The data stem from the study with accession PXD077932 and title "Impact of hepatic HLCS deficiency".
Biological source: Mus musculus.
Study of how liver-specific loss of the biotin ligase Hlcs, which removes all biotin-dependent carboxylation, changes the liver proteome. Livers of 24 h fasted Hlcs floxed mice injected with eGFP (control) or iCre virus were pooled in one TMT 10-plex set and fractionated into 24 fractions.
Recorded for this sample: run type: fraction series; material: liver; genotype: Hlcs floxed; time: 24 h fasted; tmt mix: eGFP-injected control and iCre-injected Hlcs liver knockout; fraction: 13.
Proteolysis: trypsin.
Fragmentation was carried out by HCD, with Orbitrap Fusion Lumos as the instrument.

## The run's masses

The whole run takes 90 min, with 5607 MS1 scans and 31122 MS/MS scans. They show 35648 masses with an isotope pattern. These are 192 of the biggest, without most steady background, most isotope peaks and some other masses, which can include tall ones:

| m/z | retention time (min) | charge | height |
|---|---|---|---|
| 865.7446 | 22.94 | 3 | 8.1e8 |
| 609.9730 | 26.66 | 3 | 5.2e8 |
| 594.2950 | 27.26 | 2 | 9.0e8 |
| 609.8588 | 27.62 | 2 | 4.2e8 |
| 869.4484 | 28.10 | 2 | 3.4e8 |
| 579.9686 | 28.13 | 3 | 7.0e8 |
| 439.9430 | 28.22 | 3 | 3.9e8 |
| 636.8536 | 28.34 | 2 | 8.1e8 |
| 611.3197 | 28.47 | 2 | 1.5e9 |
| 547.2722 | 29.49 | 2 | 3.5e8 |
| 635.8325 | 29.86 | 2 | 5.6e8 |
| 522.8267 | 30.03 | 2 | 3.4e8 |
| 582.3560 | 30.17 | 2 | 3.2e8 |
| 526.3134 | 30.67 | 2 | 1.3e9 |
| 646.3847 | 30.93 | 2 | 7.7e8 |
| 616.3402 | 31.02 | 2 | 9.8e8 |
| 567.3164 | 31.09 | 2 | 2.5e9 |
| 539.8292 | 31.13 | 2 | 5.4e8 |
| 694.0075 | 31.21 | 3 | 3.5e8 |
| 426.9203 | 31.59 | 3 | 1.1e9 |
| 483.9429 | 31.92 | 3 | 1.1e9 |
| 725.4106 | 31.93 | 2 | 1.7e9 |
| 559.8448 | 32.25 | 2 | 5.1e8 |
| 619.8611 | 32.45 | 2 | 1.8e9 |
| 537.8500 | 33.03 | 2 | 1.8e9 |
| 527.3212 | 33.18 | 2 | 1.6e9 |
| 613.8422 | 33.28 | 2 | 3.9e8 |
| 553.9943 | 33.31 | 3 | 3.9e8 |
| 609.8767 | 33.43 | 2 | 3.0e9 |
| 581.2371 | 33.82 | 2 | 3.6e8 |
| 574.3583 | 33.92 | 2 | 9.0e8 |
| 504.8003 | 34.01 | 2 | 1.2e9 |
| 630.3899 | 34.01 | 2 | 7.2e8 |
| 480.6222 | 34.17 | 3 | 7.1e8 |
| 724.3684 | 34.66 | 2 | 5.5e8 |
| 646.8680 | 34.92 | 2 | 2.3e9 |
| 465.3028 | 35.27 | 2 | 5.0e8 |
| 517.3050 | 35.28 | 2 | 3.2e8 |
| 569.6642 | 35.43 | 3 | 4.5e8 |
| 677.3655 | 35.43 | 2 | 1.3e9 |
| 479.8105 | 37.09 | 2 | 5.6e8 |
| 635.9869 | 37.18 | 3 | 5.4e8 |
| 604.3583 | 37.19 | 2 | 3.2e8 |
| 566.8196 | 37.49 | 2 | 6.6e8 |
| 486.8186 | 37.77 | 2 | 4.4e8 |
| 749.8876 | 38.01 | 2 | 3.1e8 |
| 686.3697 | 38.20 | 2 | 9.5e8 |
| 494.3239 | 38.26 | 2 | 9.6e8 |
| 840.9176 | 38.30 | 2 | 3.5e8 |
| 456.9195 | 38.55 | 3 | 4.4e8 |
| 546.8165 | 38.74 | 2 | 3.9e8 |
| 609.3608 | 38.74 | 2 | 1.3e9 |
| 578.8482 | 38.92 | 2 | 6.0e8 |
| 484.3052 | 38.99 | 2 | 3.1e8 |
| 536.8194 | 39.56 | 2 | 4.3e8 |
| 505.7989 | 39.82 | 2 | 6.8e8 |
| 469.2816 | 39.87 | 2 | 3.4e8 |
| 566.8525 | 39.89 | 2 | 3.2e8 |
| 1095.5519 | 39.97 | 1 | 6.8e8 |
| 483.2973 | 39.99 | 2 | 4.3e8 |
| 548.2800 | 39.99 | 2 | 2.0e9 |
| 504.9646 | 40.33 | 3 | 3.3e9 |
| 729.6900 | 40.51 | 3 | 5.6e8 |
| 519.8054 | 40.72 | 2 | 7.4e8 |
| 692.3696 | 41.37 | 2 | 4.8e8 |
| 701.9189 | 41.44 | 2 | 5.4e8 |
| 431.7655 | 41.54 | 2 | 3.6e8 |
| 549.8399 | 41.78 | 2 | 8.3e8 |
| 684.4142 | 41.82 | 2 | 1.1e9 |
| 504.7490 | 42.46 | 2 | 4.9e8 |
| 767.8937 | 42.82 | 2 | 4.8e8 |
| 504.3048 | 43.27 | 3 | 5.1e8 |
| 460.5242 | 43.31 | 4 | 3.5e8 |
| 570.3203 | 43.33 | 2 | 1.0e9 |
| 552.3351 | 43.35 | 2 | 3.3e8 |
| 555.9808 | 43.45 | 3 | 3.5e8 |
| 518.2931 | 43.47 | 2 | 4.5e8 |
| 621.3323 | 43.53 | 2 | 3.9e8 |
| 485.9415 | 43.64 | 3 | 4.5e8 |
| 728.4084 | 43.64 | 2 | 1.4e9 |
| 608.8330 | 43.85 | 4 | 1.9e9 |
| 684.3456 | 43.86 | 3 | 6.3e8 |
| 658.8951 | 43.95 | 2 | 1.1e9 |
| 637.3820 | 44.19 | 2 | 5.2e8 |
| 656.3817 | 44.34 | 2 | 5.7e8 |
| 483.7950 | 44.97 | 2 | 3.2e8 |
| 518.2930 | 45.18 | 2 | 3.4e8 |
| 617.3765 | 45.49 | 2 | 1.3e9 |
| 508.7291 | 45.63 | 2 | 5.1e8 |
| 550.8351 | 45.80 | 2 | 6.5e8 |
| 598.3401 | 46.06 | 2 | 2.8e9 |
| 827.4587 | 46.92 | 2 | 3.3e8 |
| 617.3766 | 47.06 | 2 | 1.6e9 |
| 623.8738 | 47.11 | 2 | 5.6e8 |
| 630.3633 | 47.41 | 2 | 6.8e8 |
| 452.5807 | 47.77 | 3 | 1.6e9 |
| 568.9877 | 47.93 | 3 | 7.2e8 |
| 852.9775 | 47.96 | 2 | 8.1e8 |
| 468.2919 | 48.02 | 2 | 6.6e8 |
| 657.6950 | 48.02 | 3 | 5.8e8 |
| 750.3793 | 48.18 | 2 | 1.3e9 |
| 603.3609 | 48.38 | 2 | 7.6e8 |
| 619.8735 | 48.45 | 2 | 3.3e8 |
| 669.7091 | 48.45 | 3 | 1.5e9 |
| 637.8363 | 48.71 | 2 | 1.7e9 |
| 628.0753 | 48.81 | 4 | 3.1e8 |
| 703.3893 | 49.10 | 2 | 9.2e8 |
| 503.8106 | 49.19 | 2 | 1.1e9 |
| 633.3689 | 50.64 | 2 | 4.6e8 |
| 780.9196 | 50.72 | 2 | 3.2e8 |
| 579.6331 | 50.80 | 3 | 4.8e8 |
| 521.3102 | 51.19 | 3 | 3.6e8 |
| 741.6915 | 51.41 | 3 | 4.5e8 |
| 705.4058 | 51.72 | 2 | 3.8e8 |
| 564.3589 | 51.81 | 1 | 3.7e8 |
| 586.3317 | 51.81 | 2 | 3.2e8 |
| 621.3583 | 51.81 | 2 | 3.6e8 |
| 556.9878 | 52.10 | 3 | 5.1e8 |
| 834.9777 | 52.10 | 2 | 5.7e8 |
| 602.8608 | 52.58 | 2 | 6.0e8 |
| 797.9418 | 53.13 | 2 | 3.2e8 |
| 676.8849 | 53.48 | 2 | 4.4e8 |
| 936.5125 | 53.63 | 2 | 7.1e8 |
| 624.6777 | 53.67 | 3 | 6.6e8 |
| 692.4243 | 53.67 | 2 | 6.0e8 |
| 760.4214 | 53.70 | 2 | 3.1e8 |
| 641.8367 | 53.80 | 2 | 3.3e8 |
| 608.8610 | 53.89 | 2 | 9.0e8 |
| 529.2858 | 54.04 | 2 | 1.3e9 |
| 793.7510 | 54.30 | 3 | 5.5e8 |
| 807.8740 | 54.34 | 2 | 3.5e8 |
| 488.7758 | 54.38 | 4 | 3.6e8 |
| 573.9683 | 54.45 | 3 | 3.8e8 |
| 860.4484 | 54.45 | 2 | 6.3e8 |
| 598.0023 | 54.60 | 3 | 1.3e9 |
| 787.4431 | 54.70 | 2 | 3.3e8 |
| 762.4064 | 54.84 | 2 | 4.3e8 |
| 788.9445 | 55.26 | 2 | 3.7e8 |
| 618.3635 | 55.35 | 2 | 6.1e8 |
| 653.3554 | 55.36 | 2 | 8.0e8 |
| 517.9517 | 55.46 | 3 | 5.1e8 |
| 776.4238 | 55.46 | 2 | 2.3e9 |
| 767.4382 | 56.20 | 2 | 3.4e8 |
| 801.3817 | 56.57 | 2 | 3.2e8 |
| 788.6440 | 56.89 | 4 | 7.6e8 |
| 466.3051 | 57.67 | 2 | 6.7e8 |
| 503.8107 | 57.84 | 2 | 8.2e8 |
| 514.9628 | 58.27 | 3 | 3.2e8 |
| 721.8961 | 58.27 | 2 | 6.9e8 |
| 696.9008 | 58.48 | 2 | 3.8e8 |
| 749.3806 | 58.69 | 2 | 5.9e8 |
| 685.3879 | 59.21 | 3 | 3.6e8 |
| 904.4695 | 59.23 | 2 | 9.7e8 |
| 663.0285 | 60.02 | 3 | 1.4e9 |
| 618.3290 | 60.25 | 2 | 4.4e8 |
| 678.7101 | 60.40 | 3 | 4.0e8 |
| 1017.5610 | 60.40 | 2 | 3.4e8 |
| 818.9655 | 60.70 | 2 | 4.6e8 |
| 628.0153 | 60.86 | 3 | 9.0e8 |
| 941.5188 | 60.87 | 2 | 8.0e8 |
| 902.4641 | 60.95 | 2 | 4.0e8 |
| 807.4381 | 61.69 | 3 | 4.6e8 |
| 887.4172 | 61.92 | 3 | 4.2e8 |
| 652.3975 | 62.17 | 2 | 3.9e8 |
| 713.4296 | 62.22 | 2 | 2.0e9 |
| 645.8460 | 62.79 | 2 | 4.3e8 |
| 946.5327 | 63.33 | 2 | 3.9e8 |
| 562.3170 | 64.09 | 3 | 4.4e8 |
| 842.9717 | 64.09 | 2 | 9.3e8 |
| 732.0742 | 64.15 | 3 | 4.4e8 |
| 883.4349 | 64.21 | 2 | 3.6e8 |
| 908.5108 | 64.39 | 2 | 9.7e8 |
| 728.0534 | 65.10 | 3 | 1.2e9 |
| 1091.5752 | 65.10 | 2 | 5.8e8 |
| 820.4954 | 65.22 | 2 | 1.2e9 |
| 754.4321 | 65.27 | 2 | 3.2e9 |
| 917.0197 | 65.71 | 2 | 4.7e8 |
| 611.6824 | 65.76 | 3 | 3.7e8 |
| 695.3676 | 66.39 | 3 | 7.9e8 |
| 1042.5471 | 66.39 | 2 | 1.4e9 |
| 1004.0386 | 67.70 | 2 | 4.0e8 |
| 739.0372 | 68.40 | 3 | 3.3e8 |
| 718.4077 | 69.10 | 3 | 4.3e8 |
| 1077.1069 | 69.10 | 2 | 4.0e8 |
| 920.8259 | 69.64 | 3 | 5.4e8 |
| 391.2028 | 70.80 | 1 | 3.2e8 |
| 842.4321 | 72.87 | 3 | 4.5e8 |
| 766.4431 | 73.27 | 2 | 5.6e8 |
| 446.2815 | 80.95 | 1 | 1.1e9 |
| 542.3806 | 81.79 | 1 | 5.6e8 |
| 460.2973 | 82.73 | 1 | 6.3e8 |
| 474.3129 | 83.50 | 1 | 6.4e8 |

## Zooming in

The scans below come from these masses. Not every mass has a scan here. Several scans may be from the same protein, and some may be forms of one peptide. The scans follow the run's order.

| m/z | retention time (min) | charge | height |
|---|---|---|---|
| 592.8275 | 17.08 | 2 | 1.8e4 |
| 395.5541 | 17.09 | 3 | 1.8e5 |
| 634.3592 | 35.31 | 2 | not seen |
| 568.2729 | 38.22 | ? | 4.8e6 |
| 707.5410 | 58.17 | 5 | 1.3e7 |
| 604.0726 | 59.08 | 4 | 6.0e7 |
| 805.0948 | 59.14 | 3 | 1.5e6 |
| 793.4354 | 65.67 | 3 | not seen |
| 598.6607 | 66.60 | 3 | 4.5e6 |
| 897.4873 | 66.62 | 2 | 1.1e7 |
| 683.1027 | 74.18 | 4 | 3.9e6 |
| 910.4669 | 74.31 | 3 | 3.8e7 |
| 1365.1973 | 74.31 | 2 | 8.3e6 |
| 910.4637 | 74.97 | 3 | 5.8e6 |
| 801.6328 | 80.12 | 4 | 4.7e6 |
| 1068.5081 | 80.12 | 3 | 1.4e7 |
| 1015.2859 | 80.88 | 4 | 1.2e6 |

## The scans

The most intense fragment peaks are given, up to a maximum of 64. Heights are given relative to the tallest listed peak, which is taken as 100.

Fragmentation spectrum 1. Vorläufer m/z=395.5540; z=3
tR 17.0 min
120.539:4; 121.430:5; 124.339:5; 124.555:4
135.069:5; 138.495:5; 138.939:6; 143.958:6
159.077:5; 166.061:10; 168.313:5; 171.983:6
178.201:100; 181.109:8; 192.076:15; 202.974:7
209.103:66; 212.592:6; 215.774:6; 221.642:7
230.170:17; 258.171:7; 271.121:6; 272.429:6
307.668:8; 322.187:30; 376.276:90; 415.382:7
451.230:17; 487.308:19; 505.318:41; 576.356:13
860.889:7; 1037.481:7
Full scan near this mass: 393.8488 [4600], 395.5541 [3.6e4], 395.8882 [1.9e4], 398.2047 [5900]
Assignment: AHLEASAEK[+229.1629]
Certainty: 99%
Not ruled out: none
Source protein: Utrophin (Utrn, E9Q6R7)
Interpreted peaks:
m/z 376.276: y1
m/z 209.103: b2
m/z 505.318: y2
m/z 322.187: b3
m/z 487.308: y2-H2O
m/z 451.230: b4
m/z 230.170: whole tag
m/z 576.356: y3
m/z 181.109: a2
m/z 159.077: AS internal

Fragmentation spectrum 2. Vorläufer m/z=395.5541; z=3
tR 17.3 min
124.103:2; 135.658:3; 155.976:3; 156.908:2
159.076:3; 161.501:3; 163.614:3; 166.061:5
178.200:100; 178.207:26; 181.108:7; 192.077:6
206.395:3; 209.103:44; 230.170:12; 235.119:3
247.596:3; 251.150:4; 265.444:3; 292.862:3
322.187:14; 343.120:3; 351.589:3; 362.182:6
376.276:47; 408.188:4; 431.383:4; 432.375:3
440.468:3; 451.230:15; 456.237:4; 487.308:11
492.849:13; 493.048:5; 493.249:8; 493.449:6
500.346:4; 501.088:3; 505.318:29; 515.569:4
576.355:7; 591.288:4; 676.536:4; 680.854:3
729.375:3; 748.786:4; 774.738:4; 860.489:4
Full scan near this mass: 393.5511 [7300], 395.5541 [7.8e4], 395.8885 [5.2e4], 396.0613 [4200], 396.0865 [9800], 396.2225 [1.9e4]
Same precursor as scan 1 and at about the same time. Shared peaks include that scan's b2, b3, b4, y1, y2 and y3.
Assignment: AHLEASAEK[+229.1629]
Certainty: 99%
Not ruled out: none
Source protein: Utrophin (Utrn, E9Q6R7)
Interpreted peaks:
m/z 376.276: y1
m/z 209.103: b2
m/z 505.318: y2
m/z 451.230: b4
m/z 322.187: b3
m/z 230.170: whole tag
m/z 487.308: y2-H2O
m/z 576.355: y3
m/z 181.108: a2
m/z 591.288: b6-H2O

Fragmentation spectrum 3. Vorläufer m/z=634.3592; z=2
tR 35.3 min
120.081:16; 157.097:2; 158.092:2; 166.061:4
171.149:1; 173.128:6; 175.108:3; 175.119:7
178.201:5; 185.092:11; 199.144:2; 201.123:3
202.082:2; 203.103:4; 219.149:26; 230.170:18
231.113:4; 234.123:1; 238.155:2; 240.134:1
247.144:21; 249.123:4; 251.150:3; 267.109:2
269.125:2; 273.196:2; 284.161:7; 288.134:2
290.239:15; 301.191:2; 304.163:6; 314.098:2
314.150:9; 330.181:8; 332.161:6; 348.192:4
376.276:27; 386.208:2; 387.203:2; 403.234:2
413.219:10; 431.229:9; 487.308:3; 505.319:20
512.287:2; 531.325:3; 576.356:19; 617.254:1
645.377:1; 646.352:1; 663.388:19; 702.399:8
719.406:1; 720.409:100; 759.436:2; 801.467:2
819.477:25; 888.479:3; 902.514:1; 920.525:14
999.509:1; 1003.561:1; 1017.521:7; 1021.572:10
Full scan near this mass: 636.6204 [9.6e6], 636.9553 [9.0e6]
Assignment: no reliable match

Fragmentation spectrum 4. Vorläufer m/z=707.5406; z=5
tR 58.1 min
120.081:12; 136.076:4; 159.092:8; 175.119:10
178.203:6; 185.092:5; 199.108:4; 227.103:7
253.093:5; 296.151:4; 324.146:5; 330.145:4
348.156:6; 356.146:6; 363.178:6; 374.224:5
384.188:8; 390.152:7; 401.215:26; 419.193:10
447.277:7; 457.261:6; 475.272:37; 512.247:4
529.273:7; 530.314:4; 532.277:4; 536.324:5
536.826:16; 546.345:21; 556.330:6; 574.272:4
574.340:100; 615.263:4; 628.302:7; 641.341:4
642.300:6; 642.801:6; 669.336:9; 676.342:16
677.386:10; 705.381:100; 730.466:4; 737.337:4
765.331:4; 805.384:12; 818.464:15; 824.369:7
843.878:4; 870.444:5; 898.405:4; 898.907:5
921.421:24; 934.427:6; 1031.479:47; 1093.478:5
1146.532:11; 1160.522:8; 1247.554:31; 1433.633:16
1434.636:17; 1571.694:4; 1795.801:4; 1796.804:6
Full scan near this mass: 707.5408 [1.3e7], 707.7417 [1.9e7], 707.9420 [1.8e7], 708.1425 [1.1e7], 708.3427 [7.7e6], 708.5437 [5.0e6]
Assignment: [+229.1629]-GSTVMIPSYALHHDPQHWSEPEEFQPER
Certainty: 99%
Not ruled out: none
Source protein: Cytochrome P450 3A11 (Cyp3a11, Q64459)
Interpreted peaks:
m/z 705.381: b5
m/z 574.340: b4
m/z 1031.479: y8
m/z 475.272: b3
m/z 1247.554: y10
m/z 401.215: y3
m/z 546.345: a4
m/z 1434.636: y11 iso1
m/z 676.342: y5
m/z 1433.633: y11
m/z 818.464: b6
m/z 805.384: y6
m/z 120.081: imm(F)
m/z 175.119: y1
m/z 677.386: a5
m/z 419.193: STVM internal
m/z 669.336: PSYALH internal
m/z 159.092: imm(W)
m/z 1160.522: y9
m/z 384.188: y3-NH3
m/z 390.152: HHD internal
m/z 447.277: a3
m/z 529.273: y4
m/z 227.103: EP internal
m/z 457.261: b3-H2O
m/z 1796.804: y14 iso1
m/z 348.156: PSY internal
m/z 356.146: EPE internal
m/z 556.330: b4-H2O
m/z 934.427: y7
m/z 363.178: PQH internal
m/z 185.092: PS internal
m/z 374.224: b2
m/z 898.907: y14 2+ iso1
m/z 324.146: HW internal
m/z 253.093: HD internal
m/z 532.277: PSYAL internal
m/z 330.145: PSY-H2O internal
m/z 136.076: imm(Y)
m/z 1795.801: y14
m/z 512.247: y4-NH3
m/z 765.331: PQHWSE internal
m/z 199.108: EP-CO internal
m/z 898.405: y14 2+
m/z 296.151: HW-CO internal

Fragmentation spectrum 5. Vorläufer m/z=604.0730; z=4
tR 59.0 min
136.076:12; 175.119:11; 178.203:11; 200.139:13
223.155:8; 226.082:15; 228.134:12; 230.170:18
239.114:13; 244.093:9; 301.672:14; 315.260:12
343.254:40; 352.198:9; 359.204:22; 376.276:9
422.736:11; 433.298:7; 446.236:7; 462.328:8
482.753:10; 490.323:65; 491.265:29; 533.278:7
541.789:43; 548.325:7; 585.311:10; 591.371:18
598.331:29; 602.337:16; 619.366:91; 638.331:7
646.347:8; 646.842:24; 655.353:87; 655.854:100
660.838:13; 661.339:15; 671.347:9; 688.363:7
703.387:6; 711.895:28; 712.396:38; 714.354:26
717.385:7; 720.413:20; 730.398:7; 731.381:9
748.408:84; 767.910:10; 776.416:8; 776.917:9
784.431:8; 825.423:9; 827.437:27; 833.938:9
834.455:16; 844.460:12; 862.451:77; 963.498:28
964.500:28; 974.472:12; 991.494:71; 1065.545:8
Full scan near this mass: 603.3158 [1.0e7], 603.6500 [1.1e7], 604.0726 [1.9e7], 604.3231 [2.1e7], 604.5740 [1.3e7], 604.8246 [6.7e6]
Assignment: [+229.1629]-LFEENEINLTHIESRPSR
Certainty: 99%
Not ruled out: none
Source protein: Phenylalanine-4-hydroxylase (Pah, P16331)
Interpreted peaks:
m/z 655.854: y11 2+ iso1
m/z 619.366: b3
m/z 655.353: y11 2+
m/z 748.408: b4
m/z 862.451: b5
m/z 991.494: b6
m/z 490.323: b2
m/z 541.789: y9 2+
m/z 343.254: b1
m/z 712.396: y12 2+ iso1
m/z 491.265: y8 2+
m/z 598.331: y10 2+
m/z 964.500: y8-NH3
m/z 963.498: a6
m/z 711.895: y12 2+
m/z 827.437: y7-NH3
m/z 714.354: y6-NH3
m/z 646.842: y11-NH3 2+
m/z 359.204: y3
m/z 720.413: a4
m/z 230.170: whole tag
m/z 591.371: a3
m/z 602.337: y5
m/z 834.455: a5
m/z 226.082: EN-H2O internal
m/z 301.672: y5 2+
m/z 200.139: IN-CO internal
m/z 239.114: TH internal
m/z 315.260: a1
m/z 228.134: IN internal
m/z 844.460: y7
m/z 974.472: b6-NH3
m/z 175.119: y1
m/z 422.736: y7 2+
m/z 585.311: y5-NH3
m/z 482.753: y8-NH3 2+
m/z 767.910: y13-NH3 2+
m/z 244.093: EN internal
m/z 731.381: y6
m/z 776.917: y13 2+ iso1
m/z 352.198: LTH internal
m/z 646.347: y11-H2O 2+
m/z 462.328: a2
m/z 1065.545: y9-NH3
m/z 776.416: y13 2+
m/z 730.398: b4-H2O
m/z 533.278: y9-NH3 2+
m/z 703.387: y12-NH3 2+

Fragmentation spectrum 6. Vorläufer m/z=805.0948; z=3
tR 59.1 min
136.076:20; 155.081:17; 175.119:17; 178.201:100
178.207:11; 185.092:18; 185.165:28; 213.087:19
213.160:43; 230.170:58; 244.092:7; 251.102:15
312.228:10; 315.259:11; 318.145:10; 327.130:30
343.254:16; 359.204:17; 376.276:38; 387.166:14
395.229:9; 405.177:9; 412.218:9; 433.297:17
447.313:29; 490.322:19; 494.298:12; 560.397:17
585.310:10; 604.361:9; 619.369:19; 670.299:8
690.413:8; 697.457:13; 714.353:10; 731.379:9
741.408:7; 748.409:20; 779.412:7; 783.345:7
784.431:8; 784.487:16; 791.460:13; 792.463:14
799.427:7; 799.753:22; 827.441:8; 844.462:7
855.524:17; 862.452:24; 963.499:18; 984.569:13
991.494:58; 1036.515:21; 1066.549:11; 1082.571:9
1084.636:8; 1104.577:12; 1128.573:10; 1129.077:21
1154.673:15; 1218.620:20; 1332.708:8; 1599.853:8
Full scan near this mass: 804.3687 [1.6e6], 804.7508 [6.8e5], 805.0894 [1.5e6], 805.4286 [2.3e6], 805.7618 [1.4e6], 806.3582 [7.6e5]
Same neutral mass as scan 5, at another charge and at about the same time. The peaks in common include scan 5's b3, b4, b5, b6, y1, y3, y6 and y7.
Assignment: [+229.1629]-LFEENEINLTHIESRPSR
Certainty: 99%
Not ruled out: none
Source protein: Phenylalanine-4-hydroxylase (Pah, P16331)
Interpreted peaks:
m/z 991.494: b6
m/z 230.170: whole tag
m/z 862.452: b5
m/z 1218.620: b8
m/z 748.409: b4
m/z 619.369: b3
m/z 490.322: b2
m/z 963.499: a6
m/z 175.119: y1
m/z 359.204: y3
m/z 343.254: b1
m/z 1104.577: b7
m/z 315.259: a1
m/z 585.310: y5-NH3
m/z 714.353: y6-NH3
m/z 1082.571: y9
m/z 731.379: y6
m/z 827.441: y7-NH3
m/z 844.462: y7

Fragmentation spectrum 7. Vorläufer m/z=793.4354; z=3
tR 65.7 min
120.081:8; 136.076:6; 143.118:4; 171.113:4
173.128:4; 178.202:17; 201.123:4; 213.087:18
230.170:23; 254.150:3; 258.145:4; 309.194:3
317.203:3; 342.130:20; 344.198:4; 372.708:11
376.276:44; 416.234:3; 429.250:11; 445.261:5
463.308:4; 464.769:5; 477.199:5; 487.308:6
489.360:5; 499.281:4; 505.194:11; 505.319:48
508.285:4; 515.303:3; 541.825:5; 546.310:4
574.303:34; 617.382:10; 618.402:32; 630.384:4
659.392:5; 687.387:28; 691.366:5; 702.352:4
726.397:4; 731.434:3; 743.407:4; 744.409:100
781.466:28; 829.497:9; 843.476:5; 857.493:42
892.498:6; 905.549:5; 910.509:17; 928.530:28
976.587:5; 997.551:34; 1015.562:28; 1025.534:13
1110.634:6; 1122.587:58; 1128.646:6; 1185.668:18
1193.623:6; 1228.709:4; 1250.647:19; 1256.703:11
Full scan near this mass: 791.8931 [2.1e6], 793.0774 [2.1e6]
Assignment: [+229.1629]-SQEIGLASLGAPDEYIEK[+229.1629]
Certainty: 99%
Not ruled out: none
Source protein: Phenylalanine-4-hydroxylase (Pah, P16331)
Interpreted peaks:
m/z 744.409: b5
m/z 1122.587: y7
m/z 505.319: y2
m/z 376.276: y1
m/z 857.493: b6
m/z 997.551: b8-H2O
m/z 574.303: b3
m/z 618.402: y3
m/z 687.387: b4
m/z 781.466: y4
m/z 1015.562: b8
m/z 928.530: b7
m/z 230.170: whole tag
m/z 342.130: PDE internal
m/z 1250.647: y9
m/z 1185.668: b10
m/z 213.087: PD internal
m/z 910.509: y5
m/z 1025.534: y6
m/z 1256.703: b11
m/z 505.194: PDEY internal
m/z 829.497: a6
m/z 892.498: y5-H2O
m/z 1110.634: b9-H2O
m/z 136.076: imm(Y)
m/z 487.308: y2-H2O
m/z 1193.623: y8
m/z 1128.646: b9
m/z 445.261: b2
m/z 659.392: a4
m/z 546.310: a3
m/z 201.123: SL internal
m/z 171.113: IG internal
m/z 258.145: SLG internal
m/z 173.128: SL-CO internal
m/z 143.118: IG-CO internal
m/z 1228.709: a11
m/z 726.397: b5-H2O
m/z 317.203: b1

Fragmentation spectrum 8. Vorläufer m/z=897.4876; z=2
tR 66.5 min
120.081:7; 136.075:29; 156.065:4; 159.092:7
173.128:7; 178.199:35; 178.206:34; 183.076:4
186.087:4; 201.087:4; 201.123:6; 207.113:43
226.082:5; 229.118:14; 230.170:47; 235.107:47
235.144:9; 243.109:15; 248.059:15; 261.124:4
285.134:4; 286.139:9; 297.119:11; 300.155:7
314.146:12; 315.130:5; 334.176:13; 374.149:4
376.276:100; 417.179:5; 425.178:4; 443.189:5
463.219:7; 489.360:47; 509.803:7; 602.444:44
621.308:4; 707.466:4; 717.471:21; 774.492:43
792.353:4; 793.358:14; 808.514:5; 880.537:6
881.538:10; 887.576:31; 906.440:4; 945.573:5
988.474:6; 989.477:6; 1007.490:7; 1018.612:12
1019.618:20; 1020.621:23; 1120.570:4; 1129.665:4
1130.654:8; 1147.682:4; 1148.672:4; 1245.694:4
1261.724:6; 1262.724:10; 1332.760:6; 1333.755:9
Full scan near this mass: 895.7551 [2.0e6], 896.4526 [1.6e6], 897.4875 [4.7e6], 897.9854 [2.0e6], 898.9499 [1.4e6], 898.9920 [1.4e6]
Assignment: AYVEANQMLGDLIK[+229.1629]
Certainty: 99%
Not ruled out: none
Source protein: Pyruvate carboxylase, mitochondrial (Pc, Q05920)
Interpreted peaks:
m/z 376.276: y1
m/z 235.107: b2
m/z 230.170: whole tag
m/z 489.360: y2
m/z 602.444: y3
m/z 774.492: y5
m/z 207.113: a2
m/z 887.576: y6
m/z 136.075: imm(Y)
m/z 717.471: y4
m/z 243.109: NQ internal
m/z 229.118: VE internal
m/z 334.176: b3
m/z 1018.612: y7
m/z 314.146: ANQ internal
m/z 297.119: EAN-H2O internal
m/z 286.139: LGD internal
m/z 300.155: VEA internal
m/z 463.219: b4
m/z 201.123: VE-CO internal
m/z 315.130: EAN internal
m/z 417.179: MLGD internal
m/z 443.189: EANQ internal
m/z 374.149: NQM internal
m/z 186.087: AN internal
m/z 183.076: EA-H2O internal
m/z 201.087: EA internal

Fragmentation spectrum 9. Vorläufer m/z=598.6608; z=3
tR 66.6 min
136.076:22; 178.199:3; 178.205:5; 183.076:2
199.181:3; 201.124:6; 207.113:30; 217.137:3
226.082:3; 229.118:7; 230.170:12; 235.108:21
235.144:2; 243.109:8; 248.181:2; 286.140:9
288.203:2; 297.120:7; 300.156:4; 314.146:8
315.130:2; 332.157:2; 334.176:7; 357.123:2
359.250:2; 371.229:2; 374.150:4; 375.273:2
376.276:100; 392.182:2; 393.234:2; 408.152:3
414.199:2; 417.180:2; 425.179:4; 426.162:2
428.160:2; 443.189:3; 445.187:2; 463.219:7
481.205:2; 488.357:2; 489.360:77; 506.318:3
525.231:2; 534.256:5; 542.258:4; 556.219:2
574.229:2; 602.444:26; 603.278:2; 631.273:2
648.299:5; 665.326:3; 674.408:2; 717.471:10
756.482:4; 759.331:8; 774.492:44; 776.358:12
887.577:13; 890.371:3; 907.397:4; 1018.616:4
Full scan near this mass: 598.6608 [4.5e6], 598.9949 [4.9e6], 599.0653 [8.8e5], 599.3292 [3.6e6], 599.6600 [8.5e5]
The same neutral mass as scan 8, at another charge and at about the same time. Recurring here: scan 8's b4, y1, y2, y3, y4, y5, y6 and y7.
Assignment: AYVEANQMLGDLIK[+229.1629]
Certainty: 99%
Not ruled out: none
Source protein: Pyruvate carboxylase, mitochondrial (Pc, Q05920)
Interpreted peaks:
m/z 376.276: y1
m/z 489.360: y2
m/z 774.492: y5
m/z 207.113: a2
m/z 602.444: y3
m/z 136.076: imm(Y)
m/z 235.108: b2
m/z 887.577: y6
m/z 230.170: whole tag
m/z 776.358: b7
m/z 717.471: y4
m/z 286.140: LGD internal
m/z 243.109: NQ internal
m/z 759.331: b7-NH3
m/z 314.146: ANQ internal
m/z 229.118: VE internal
m/z 297.120: EAN-H2O internal
m/z 463.219: b4
m/z 334.176: b3
m/z 201.124: VE-CO internal
m/z 534.256: b5
m/z 648.299: b6
m/z 1018.616: y7
m/z 756.482: y5-H2O
m/z 300.156: VEA internal
m/z 907.397: b8
m/z 374.150: NQM internal
m/z 443.189: EANQ internal
m/z 890.371: b8-NH3
m/z 631.273: b6-NH3
m/z 359.250: y1-NH3
m/z 417.180: MLGD internal
m/z 315.130: EAN internal
m/z 392.182: YVE internal
m/z 445.187: ANQM internal
m/z 414.199: VEAN internal

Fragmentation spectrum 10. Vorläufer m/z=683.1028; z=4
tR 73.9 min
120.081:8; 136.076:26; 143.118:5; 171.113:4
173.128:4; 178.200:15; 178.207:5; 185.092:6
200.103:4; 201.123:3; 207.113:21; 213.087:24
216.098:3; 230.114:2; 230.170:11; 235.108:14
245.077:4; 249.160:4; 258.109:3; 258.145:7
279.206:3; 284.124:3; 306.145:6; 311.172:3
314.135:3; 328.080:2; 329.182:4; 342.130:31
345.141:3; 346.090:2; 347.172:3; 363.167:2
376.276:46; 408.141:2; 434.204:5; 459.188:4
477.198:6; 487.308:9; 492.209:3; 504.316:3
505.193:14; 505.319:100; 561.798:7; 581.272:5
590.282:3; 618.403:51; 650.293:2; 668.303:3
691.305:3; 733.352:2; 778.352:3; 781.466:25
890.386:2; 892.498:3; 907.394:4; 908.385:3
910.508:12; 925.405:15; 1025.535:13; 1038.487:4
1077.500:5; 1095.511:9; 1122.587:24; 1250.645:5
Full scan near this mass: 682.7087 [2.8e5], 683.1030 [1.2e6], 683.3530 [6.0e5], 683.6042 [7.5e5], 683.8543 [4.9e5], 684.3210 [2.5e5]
Relative to scan 7, this peptide measures about 351.10 Da heavier. Shared peaks include scan 7's y1, y2, y3, y4, y5, y6, y7 and y9. Shifted by that mass: that scan's b1 to 668.303 (b6 here), b3 to 925.405 (b8 here), b4 to 1038.487 (b9 here), b5 to 1095.511 (b10 here).
Assignment: SFAQFSQEIGLASLGAPDEYIEK[+229.1629]
Certainty: 99%
Not ruled out: none
Source protein: Phenylalanine-4-hydroxylase (Pah, P16331)
Interpreted peaks:
m/z 505.319: y2
m/z 618.403: y3
m/z 376.276: y1
m/z 342.130: PDE internal
m/z 136.076: imm(Y)
m/z 781.466: y4
m/z 213.087: PD internal
m/z 1122.587: y7
m/z 207.113: a2
m/z 925.405: b8
m/z 235.108: b2
m/z 505.193: PDEY internal
m/z 1025.535: y6
m/z 910.508: y5
m/z 230.170: whole tag
m/z 1095.511: b10
m/z 487.308: y2-H2O
m/z 120.081: imm(F)
m/z 258.145: SLG internal
m/z 561.798: y7 2+
m/z 185.092: PD-CO internal
m/z 306.145: b3
m/z 581.272: b5
m/z 434.204: b4
m/z 1250.645: y9
m/z 1077.500: b10-H2O
m/z 143.118: IG-CO internal
m/z 200.103: AQ internal
m/z 907.394: b8-H2O
m/z 171.113: IG internal
m/z 245.077: DE internal
m/z 1038.487: b9
m/z 173.128: SL-CO internal
m/z 329.182: GLAS internal
m/z 347.172: FAQ internal
m/z 892.498: y5-H2O
m/z 492.209: FSQE internal
m/z 778.352: b7-H2O
m/z 345.141: SQE internal
m/z 284.124: APD internal
m/z 668.303: b6
m/z 201.123: SL internal
m/z 258.109: QE internal
m/z 908.385: b8-NH3
m/z 216.098: SQ internal
m/z 408.141: DEY internal
m/z 230.114: QE-CO internal
m/z 363.167: QFS internal
m/z 650.293: b6-H2O

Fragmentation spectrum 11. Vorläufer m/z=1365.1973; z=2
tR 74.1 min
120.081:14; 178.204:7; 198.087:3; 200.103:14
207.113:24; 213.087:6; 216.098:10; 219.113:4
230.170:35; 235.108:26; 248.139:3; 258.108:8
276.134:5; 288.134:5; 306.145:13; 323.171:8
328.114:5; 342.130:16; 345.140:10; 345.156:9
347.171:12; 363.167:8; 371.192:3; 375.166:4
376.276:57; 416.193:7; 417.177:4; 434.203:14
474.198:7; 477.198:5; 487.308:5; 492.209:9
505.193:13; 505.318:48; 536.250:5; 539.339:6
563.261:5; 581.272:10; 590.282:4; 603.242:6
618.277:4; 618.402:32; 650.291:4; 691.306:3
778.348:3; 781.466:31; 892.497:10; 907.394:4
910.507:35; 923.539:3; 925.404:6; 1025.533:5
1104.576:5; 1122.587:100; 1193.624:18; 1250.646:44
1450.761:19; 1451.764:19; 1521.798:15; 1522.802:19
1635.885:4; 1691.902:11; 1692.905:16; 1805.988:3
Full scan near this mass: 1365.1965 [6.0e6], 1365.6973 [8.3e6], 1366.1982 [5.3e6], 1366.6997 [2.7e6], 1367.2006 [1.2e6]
Same neutral mass as scan 10, in a different charge state and at about the same time. Shared peaks include that scan's y1, y2, y3, y4, y5, y6, y7 and y9.
Assignment: SFAQFSQEIGLASLGAPDEYIEK[+229.1629]
Certainty: 99%
Not ruled out: none
Source protein: Phenylalanine-4-hydroxylase (Pah, P16331)
Interpreted peaks:
m/z 1122.587: y7
m/z 376.276: y1
m/z 505.318: y2
m/z 1250.646: y9
m/z 230.170: whole tag
m/z 910.507: y5
m/z 618.402: y3
m/z 781.466: y4
m/z 235.108: b2
m/z 207.113: a2
m/z 1451.764: y11 iso1
m/z 1450.761: y11
m/z 1522.802: y12 iso1
m/z 1193.624: y8
m/z 1692.905: y14 iso1
m/z 342.130: PDE internal
m/z 1521.798: y12
m/z 200.103: AQ internal
m/z 120.081: imm(F)
m/z 434.203: b4
m/z 306.145: b3
m/z 505.193: PDEY internal
m/z 347.171: FAQ internal
m/z 1691.902: y14
m/z 581.272: b5
m/z 892.497: y5-H2O
m/z 345.140: SQE internal
m/z 216.098: SQ internal
m/z 345.156: QFS-H2O internal
m/z 492.209: FSQE internal
m/z 363.167: QFS internal
m/z 258.108: QE internal
m/z 416.193: b4-H2O
m/z 925.404: b8
m/z 213.087: PD internal
m/z 276.134: QF internal
m/z 1025.533: y6
m/z 563.261: b5-H2O
m/z 487.308: y2-H2O
m/z 1104.576: y7-H2O
m/z 288.134: b3-H2O
m/z 618.277: PDEYI internal
m/z 907.394: b8-H2O
m/z 219.113: FA internal
m/z 417.177: b4-NH3
m/z 650.291: b6-H2O
m/z 371.192: QEI internal
m/z 248.139: QF-CO internal
m/z 778.348: b7-H2O
m/z 198.087: SQ-H2O internal

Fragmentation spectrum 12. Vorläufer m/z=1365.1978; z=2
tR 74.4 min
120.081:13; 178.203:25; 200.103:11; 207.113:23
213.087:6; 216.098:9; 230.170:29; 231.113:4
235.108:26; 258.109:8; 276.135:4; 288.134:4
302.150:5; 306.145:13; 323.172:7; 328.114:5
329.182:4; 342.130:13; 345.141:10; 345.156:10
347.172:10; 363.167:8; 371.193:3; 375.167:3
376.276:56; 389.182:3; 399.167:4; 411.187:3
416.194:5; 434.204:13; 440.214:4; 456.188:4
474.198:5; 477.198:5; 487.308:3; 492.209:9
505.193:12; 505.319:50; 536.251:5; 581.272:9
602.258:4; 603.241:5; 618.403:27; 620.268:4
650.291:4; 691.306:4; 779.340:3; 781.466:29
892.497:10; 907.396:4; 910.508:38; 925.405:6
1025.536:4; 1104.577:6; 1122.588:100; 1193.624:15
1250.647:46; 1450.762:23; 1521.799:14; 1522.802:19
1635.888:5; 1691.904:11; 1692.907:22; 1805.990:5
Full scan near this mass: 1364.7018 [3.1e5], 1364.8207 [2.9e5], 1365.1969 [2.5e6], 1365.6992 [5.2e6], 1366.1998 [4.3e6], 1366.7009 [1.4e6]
The same precursor as scan 11 and at about the same time. The peaks in common include that scan's y5, y6, y7, y8, y9, y11, y12 and y14.
Assignment: SFAQFSQEIGLASLGAPDEYIEK[+229.1629]
Certainty: 99%
Not ruled out: none
Source protein: Phenylalanine-4-hydroxylase (Pah, P16331)
Interpreted peaks:
m/z 1122.588: y7
m/z 376.276: y1
m/z 505.319: y2
m/z 1250.647: y9
m/z 910.508: y5
m/z 230.170: whole tag
m/z 781.466: y4
m/z 618.403: y3
m/z 235.108: b2
m/z 207.113: a2
m/z 1450.762: y11
m/z 1692.907: y14 iso1
m/z 1522.802: y12 iso1
m/z 1193.624: y8
m/z 1521.799: y12
m/z 434.204: b4
m/z 120.081: imm(F)
m/z 306.145: b3
m/z 342.130: PDE internal
m/z 505.193: PDEY internal
m/z 200.103: AQ internal
m/z 1691.904: y14
m/z 892.497: y5-H2O
m/z 347.172: FAQ internal
m/z 345.156: QFS-H2O internal
m/z 345.141: SQE internal
m/z 216.098: SQ internal
m/z 581.272: b5
m/z 492.209: FSQE internal
m/z 363.167: QFS internal
m/z 258.109: QE internal
m/z 925.405: b8
m/z 213.087: PD internal
m/z 1104.577: y7-H2O
m/z 416.194: b4-H2O
m/z 1025.536: y6
m/z 650.291: b6-H2O
m/z 276.135: QF internal
m/z 288.134: b3-H2O
m/z 329.182: GLAS internal
m/z 907.396: b8-H2O
m/z 487.308: y2-H2O
m/z 371.193: QEI internal
m/z 779.340: b7-NH3

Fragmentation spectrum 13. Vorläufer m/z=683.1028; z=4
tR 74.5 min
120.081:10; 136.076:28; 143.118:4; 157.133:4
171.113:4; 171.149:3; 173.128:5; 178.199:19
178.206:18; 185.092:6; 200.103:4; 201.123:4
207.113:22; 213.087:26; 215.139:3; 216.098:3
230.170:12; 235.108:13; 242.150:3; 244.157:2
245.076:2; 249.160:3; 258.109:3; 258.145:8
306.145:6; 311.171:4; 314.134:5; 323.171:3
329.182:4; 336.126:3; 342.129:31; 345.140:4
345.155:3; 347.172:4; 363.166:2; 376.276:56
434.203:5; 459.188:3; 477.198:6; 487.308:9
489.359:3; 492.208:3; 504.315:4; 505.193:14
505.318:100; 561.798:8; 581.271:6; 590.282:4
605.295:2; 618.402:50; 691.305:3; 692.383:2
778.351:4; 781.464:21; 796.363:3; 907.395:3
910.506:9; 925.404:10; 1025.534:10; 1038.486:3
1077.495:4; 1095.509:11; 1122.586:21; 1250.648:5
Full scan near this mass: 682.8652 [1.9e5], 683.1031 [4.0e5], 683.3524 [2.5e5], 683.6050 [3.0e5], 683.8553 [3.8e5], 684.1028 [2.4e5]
Same precursor as scan 10. The peaks in common include that scan's y2, y3, y4, y5, y6, y7, y7 2+ and y9.
Assignment: SFAQFSQEIGLASLGAPDEYIEK[+229.1629]
Certainty: 99%
Not ruled out: none
Source protein: Phenylalanine-4-hydroxylase (Pah, P16331)
Interpreted peaks:
m/z 505.318: y2
m/z 376.276: y1
m/z 618.402: y3
m/z 342.129: PDE internal
m/z 136.076: imm(Y)
m/z 213.087: PD internal
m/z 207.113: a2
m/z 1122.586: y7
m/z 781.464: y4
m/z 505.193: PDEY internal
m/z 235.108: b2
m/z 230.170: whole tag
m/z 1095.509: b10
m/z 925.404: b8
m/z 120.081: imm(F)
m/z 1025.534: y6
m/z 487.308: y2-H2O
m/z 910.506: y5
m/z 561.798: y7 2+
m/z 258.145: SLG internal
m/z 581.271: b5
m/z 185.092: PD-CO internal
m/z 306.145: b3
m/z 434.203: b4
m/z 173.128: SL-CO internal
m/z 1250.648: y9
m/z 143.118: IG-CO internal
m/z 329.182: GLAS internal
m/z 1077.495: b10-H2O
m/z 171.113: IG internal
m/z 347.172: FAQ internal
m/z 345.140: SQE internal
m/z 200.103: AQ internal
m/z 201.123: SL internal
m/z 778.351: b7-H2O
m/z 907.395: b8-H2O
m/z 1038.486: b9
m/z 258.109: QE internal
m/z 796.363: b7
m/z 492.208: FSQE internal
m/z 216.098: SQ internal
m/z 345.155: QFS-H2O internal
m/z 242.150: GLA internal
m/z 245.076: DE internal
m/z 244.157: y2-H2O 2+
m/z 363.166: QFS internal

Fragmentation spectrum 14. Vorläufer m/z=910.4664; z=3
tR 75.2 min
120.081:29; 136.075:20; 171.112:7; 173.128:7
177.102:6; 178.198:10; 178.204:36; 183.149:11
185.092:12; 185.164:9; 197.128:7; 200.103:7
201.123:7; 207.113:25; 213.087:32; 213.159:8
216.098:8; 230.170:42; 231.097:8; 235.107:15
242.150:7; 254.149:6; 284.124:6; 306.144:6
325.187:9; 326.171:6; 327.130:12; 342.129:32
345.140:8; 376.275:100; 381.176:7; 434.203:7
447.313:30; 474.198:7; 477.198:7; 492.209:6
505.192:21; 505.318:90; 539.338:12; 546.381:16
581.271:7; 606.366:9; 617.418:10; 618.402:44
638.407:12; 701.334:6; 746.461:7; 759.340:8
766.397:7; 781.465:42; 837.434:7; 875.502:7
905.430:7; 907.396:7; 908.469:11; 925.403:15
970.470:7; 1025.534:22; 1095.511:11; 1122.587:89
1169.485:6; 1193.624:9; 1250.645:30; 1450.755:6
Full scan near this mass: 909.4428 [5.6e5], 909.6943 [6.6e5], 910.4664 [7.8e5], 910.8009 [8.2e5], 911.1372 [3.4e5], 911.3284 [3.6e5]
Same neutral mass as scan 11, in a different charge state. Shared peaks include scan 11's y2, y3, y4, y6, y7, y8, y9 and y11.
Assignment: SFAQFSQEIGLASLGAPDEYIEK[+229.1629]
Certainty: 99%
Not ruled out: none
Source protein: Phenylalanine-4-hydroxylase (Pah, P16331)
Interpreted peaks:
m/z 376.275: y1
m/z 505.318: y2
m/z 1122.587: y7
m/z 618.402: y3
m/z 781.465: y4
m/z 230.170: whole tag
m/z 342.129: PDE internal
m/z 213.087: PD internal
m/z 1250.645: y9
m/z 120.081: imm(F)
m/z 207.113: a2
m/z 1025.534: y6
m/z 505.192: PDEY internal
m/z 136.075: imm(Y)
m/z 235.107: b2
m/z 925.403: b8
m/z 327.130: SQE-H2O internal
m/z 185.092: PD-CO internal
m/z 1095.511: b10
m/z 1193.624: y8
m/z 345.140: SQE internal
m/z 216.098: SQ internal
m/z 907.396: b8-H2O
m/z 200.103: AQ internal
m/z 201.123: SL internal
m/z 171.112: IG internal
m/z 242.150: GLA internal
m/z 434.203: b4
m/z 173.128: SL-CO internal
m/z 581.271: b5
m/z 1450.755: y11
m/z 306.144: b3
m/z 284.124: APD internal
m/z 492.209: FSQE internal

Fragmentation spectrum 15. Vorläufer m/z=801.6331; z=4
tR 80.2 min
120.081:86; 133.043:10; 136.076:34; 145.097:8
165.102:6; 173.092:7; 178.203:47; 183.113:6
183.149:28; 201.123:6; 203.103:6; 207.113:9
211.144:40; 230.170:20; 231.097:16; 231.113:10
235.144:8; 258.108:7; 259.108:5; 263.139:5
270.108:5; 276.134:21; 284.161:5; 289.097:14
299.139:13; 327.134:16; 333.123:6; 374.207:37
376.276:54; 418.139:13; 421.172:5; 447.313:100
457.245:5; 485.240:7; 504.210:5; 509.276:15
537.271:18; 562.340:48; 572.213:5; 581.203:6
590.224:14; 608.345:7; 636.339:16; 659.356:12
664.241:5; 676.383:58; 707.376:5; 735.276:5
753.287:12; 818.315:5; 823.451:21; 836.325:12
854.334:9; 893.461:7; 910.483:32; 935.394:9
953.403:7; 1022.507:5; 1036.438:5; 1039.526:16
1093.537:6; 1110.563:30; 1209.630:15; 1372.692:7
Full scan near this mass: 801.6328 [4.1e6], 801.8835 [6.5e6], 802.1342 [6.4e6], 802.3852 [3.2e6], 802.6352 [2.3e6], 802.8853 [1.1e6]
Assignment: TAC[+57.0215]QEYTVTEFQPLYYVAESFNDAK[+229.1629]
Certainty: 99%
Not ruled out: none
Source protein: Phenylalanine-4-hydroxylase (Pah, P16331)
Interpreted peaks:
m/z 447.313: y2
m/z 120.081: imm(F)
m/z 676.383: y4
m/z 376.276: y1
m/z 562.340: y3
m/z 211.144: PL internal
m/z 374.207: PLY internal
m/z 136.076: imm(Y)
m/z 910.483: y6
m/z 1110.563: y8
m/z 183.149: PL-CO internal
m/z 823.451: y5
m/z 276.134: FQ internal
m/z 230.170: whole tag
m/z 537.271: PLYY internal
m/z 327.134: YY internal
m/z 231.097: TE internal
m/z 1039.526: y7
m/z 636.339: PLYYV internal
m/z 1209.630: y9
m/z 590.224: b5
m/z 289.097: C[+57.0215]Q internal
m/z 299.139: YY-CO internal
m/z 418.139: C[+57.0215]QE internal
m/z 659.356: y4-NH3
m/z 836.325: b7-H2O
m/z 753.287: b6
m/z 133.043: imm(C(cam))
m/z 935.394: b8-H2O
m/z 854.334: b7
m/z 145.097: a2
m/z 235.144: YV-CO internal
m/z 893.461: y6-NH3
m/z 953.403: b8
m/z 1372.692: y10
m/z 173.092: b2
m/z 258.108: QE internal
m/z 183.113: TV-H2O internal
m/z 203.103: TE-CO internal
m/z 581.203: C[+57.0215]QEY internal
m/z 1093.537: y8-NH3
m/z 201.123: TV internal
m/z 333.123: b3
m/z 1022.507: y7-NH3
m/z 707.376: PLYYVA internal
m/z 572.213: b5-H2O
m/z 263.139: YV internal
m/z 421.172: QEY internal
m/z 735.276: b6-H2O
m/z 1036.438: b9-H2O

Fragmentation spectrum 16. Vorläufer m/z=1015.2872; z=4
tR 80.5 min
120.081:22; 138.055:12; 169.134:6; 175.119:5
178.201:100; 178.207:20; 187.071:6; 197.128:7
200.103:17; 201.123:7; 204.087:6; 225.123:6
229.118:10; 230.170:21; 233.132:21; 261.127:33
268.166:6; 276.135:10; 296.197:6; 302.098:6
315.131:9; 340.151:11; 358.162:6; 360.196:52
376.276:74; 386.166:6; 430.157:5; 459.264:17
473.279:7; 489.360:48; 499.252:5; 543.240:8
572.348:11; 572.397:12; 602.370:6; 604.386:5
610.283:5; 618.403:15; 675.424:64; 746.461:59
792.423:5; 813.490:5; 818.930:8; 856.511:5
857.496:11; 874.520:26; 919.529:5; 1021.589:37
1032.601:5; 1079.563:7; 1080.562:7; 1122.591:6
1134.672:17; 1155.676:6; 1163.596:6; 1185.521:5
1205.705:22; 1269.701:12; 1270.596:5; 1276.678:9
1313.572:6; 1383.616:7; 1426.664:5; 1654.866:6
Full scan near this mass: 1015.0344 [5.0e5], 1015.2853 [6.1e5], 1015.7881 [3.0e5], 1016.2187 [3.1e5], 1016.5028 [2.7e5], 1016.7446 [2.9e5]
Assignment: unknown

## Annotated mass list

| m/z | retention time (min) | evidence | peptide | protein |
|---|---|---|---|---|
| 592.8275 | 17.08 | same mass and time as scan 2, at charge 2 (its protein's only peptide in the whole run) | AHLEASAEK[+229.1629] | Utrn (rests on one peptide) |
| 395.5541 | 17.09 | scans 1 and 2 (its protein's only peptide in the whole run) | AHLEASAEK[+229.1629] | Utrn (rests on one peptide) |
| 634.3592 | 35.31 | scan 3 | no label | - |
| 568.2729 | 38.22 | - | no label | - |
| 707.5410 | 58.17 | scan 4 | [+229.1629]-GSTVMIPSYALHHDPQHWSEPEEFQPER | Cyp3a11 |
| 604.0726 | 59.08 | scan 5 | [+229.1629]-LFEENEINLTHIESRPSR | Pah |
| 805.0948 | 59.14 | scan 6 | [+229.1629]-LFEENEINLTHIESRPSR | Pah |
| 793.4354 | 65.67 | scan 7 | [+229.1629]-SQEIGLASLGAPDEYIEK[+229.1629] | Pah |
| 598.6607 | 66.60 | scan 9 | AYVEANQMLGDLIK[+229.1629] | Pc |
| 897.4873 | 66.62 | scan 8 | AYVEANQMLGDLIK[+229.1629] | Pc |
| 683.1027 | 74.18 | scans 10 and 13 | SFAQFSQEIGLASLGAPDEYIEK[+229.1629] | Pah |
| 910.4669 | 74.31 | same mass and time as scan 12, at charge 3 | SFAQFSQEIGLASLGAPDEYIEK[+229.1629] | Pah |
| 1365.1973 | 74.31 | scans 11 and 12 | SFAQFSQEIGLASLGAPDEYIEK[+229.1629] | Pah |
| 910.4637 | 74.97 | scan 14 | SFAQFSQEIGLASLGAPDEYIEK[+229.1629] | Pah |
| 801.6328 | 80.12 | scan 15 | TAC[+57.0215]QEYTVTEFQPLYYVAESFNDAK[+229.1629] | Pah |
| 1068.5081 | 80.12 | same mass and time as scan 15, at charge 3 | TAC[+57.0215]QEYTVTEFQPLYYVAESFNDAK[+229.1629] | Pah |
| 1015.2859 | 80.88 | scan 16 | no label | - |

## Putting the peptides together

- Scans 5, 6, 7, 10, 11, 12, 13, 14 and 15: 4 peptides of Phenylalanine-4-hydroxylase (Pah, P16331). These scans cover residues 54-71, 298-320 and 372-396 of its 453 residues.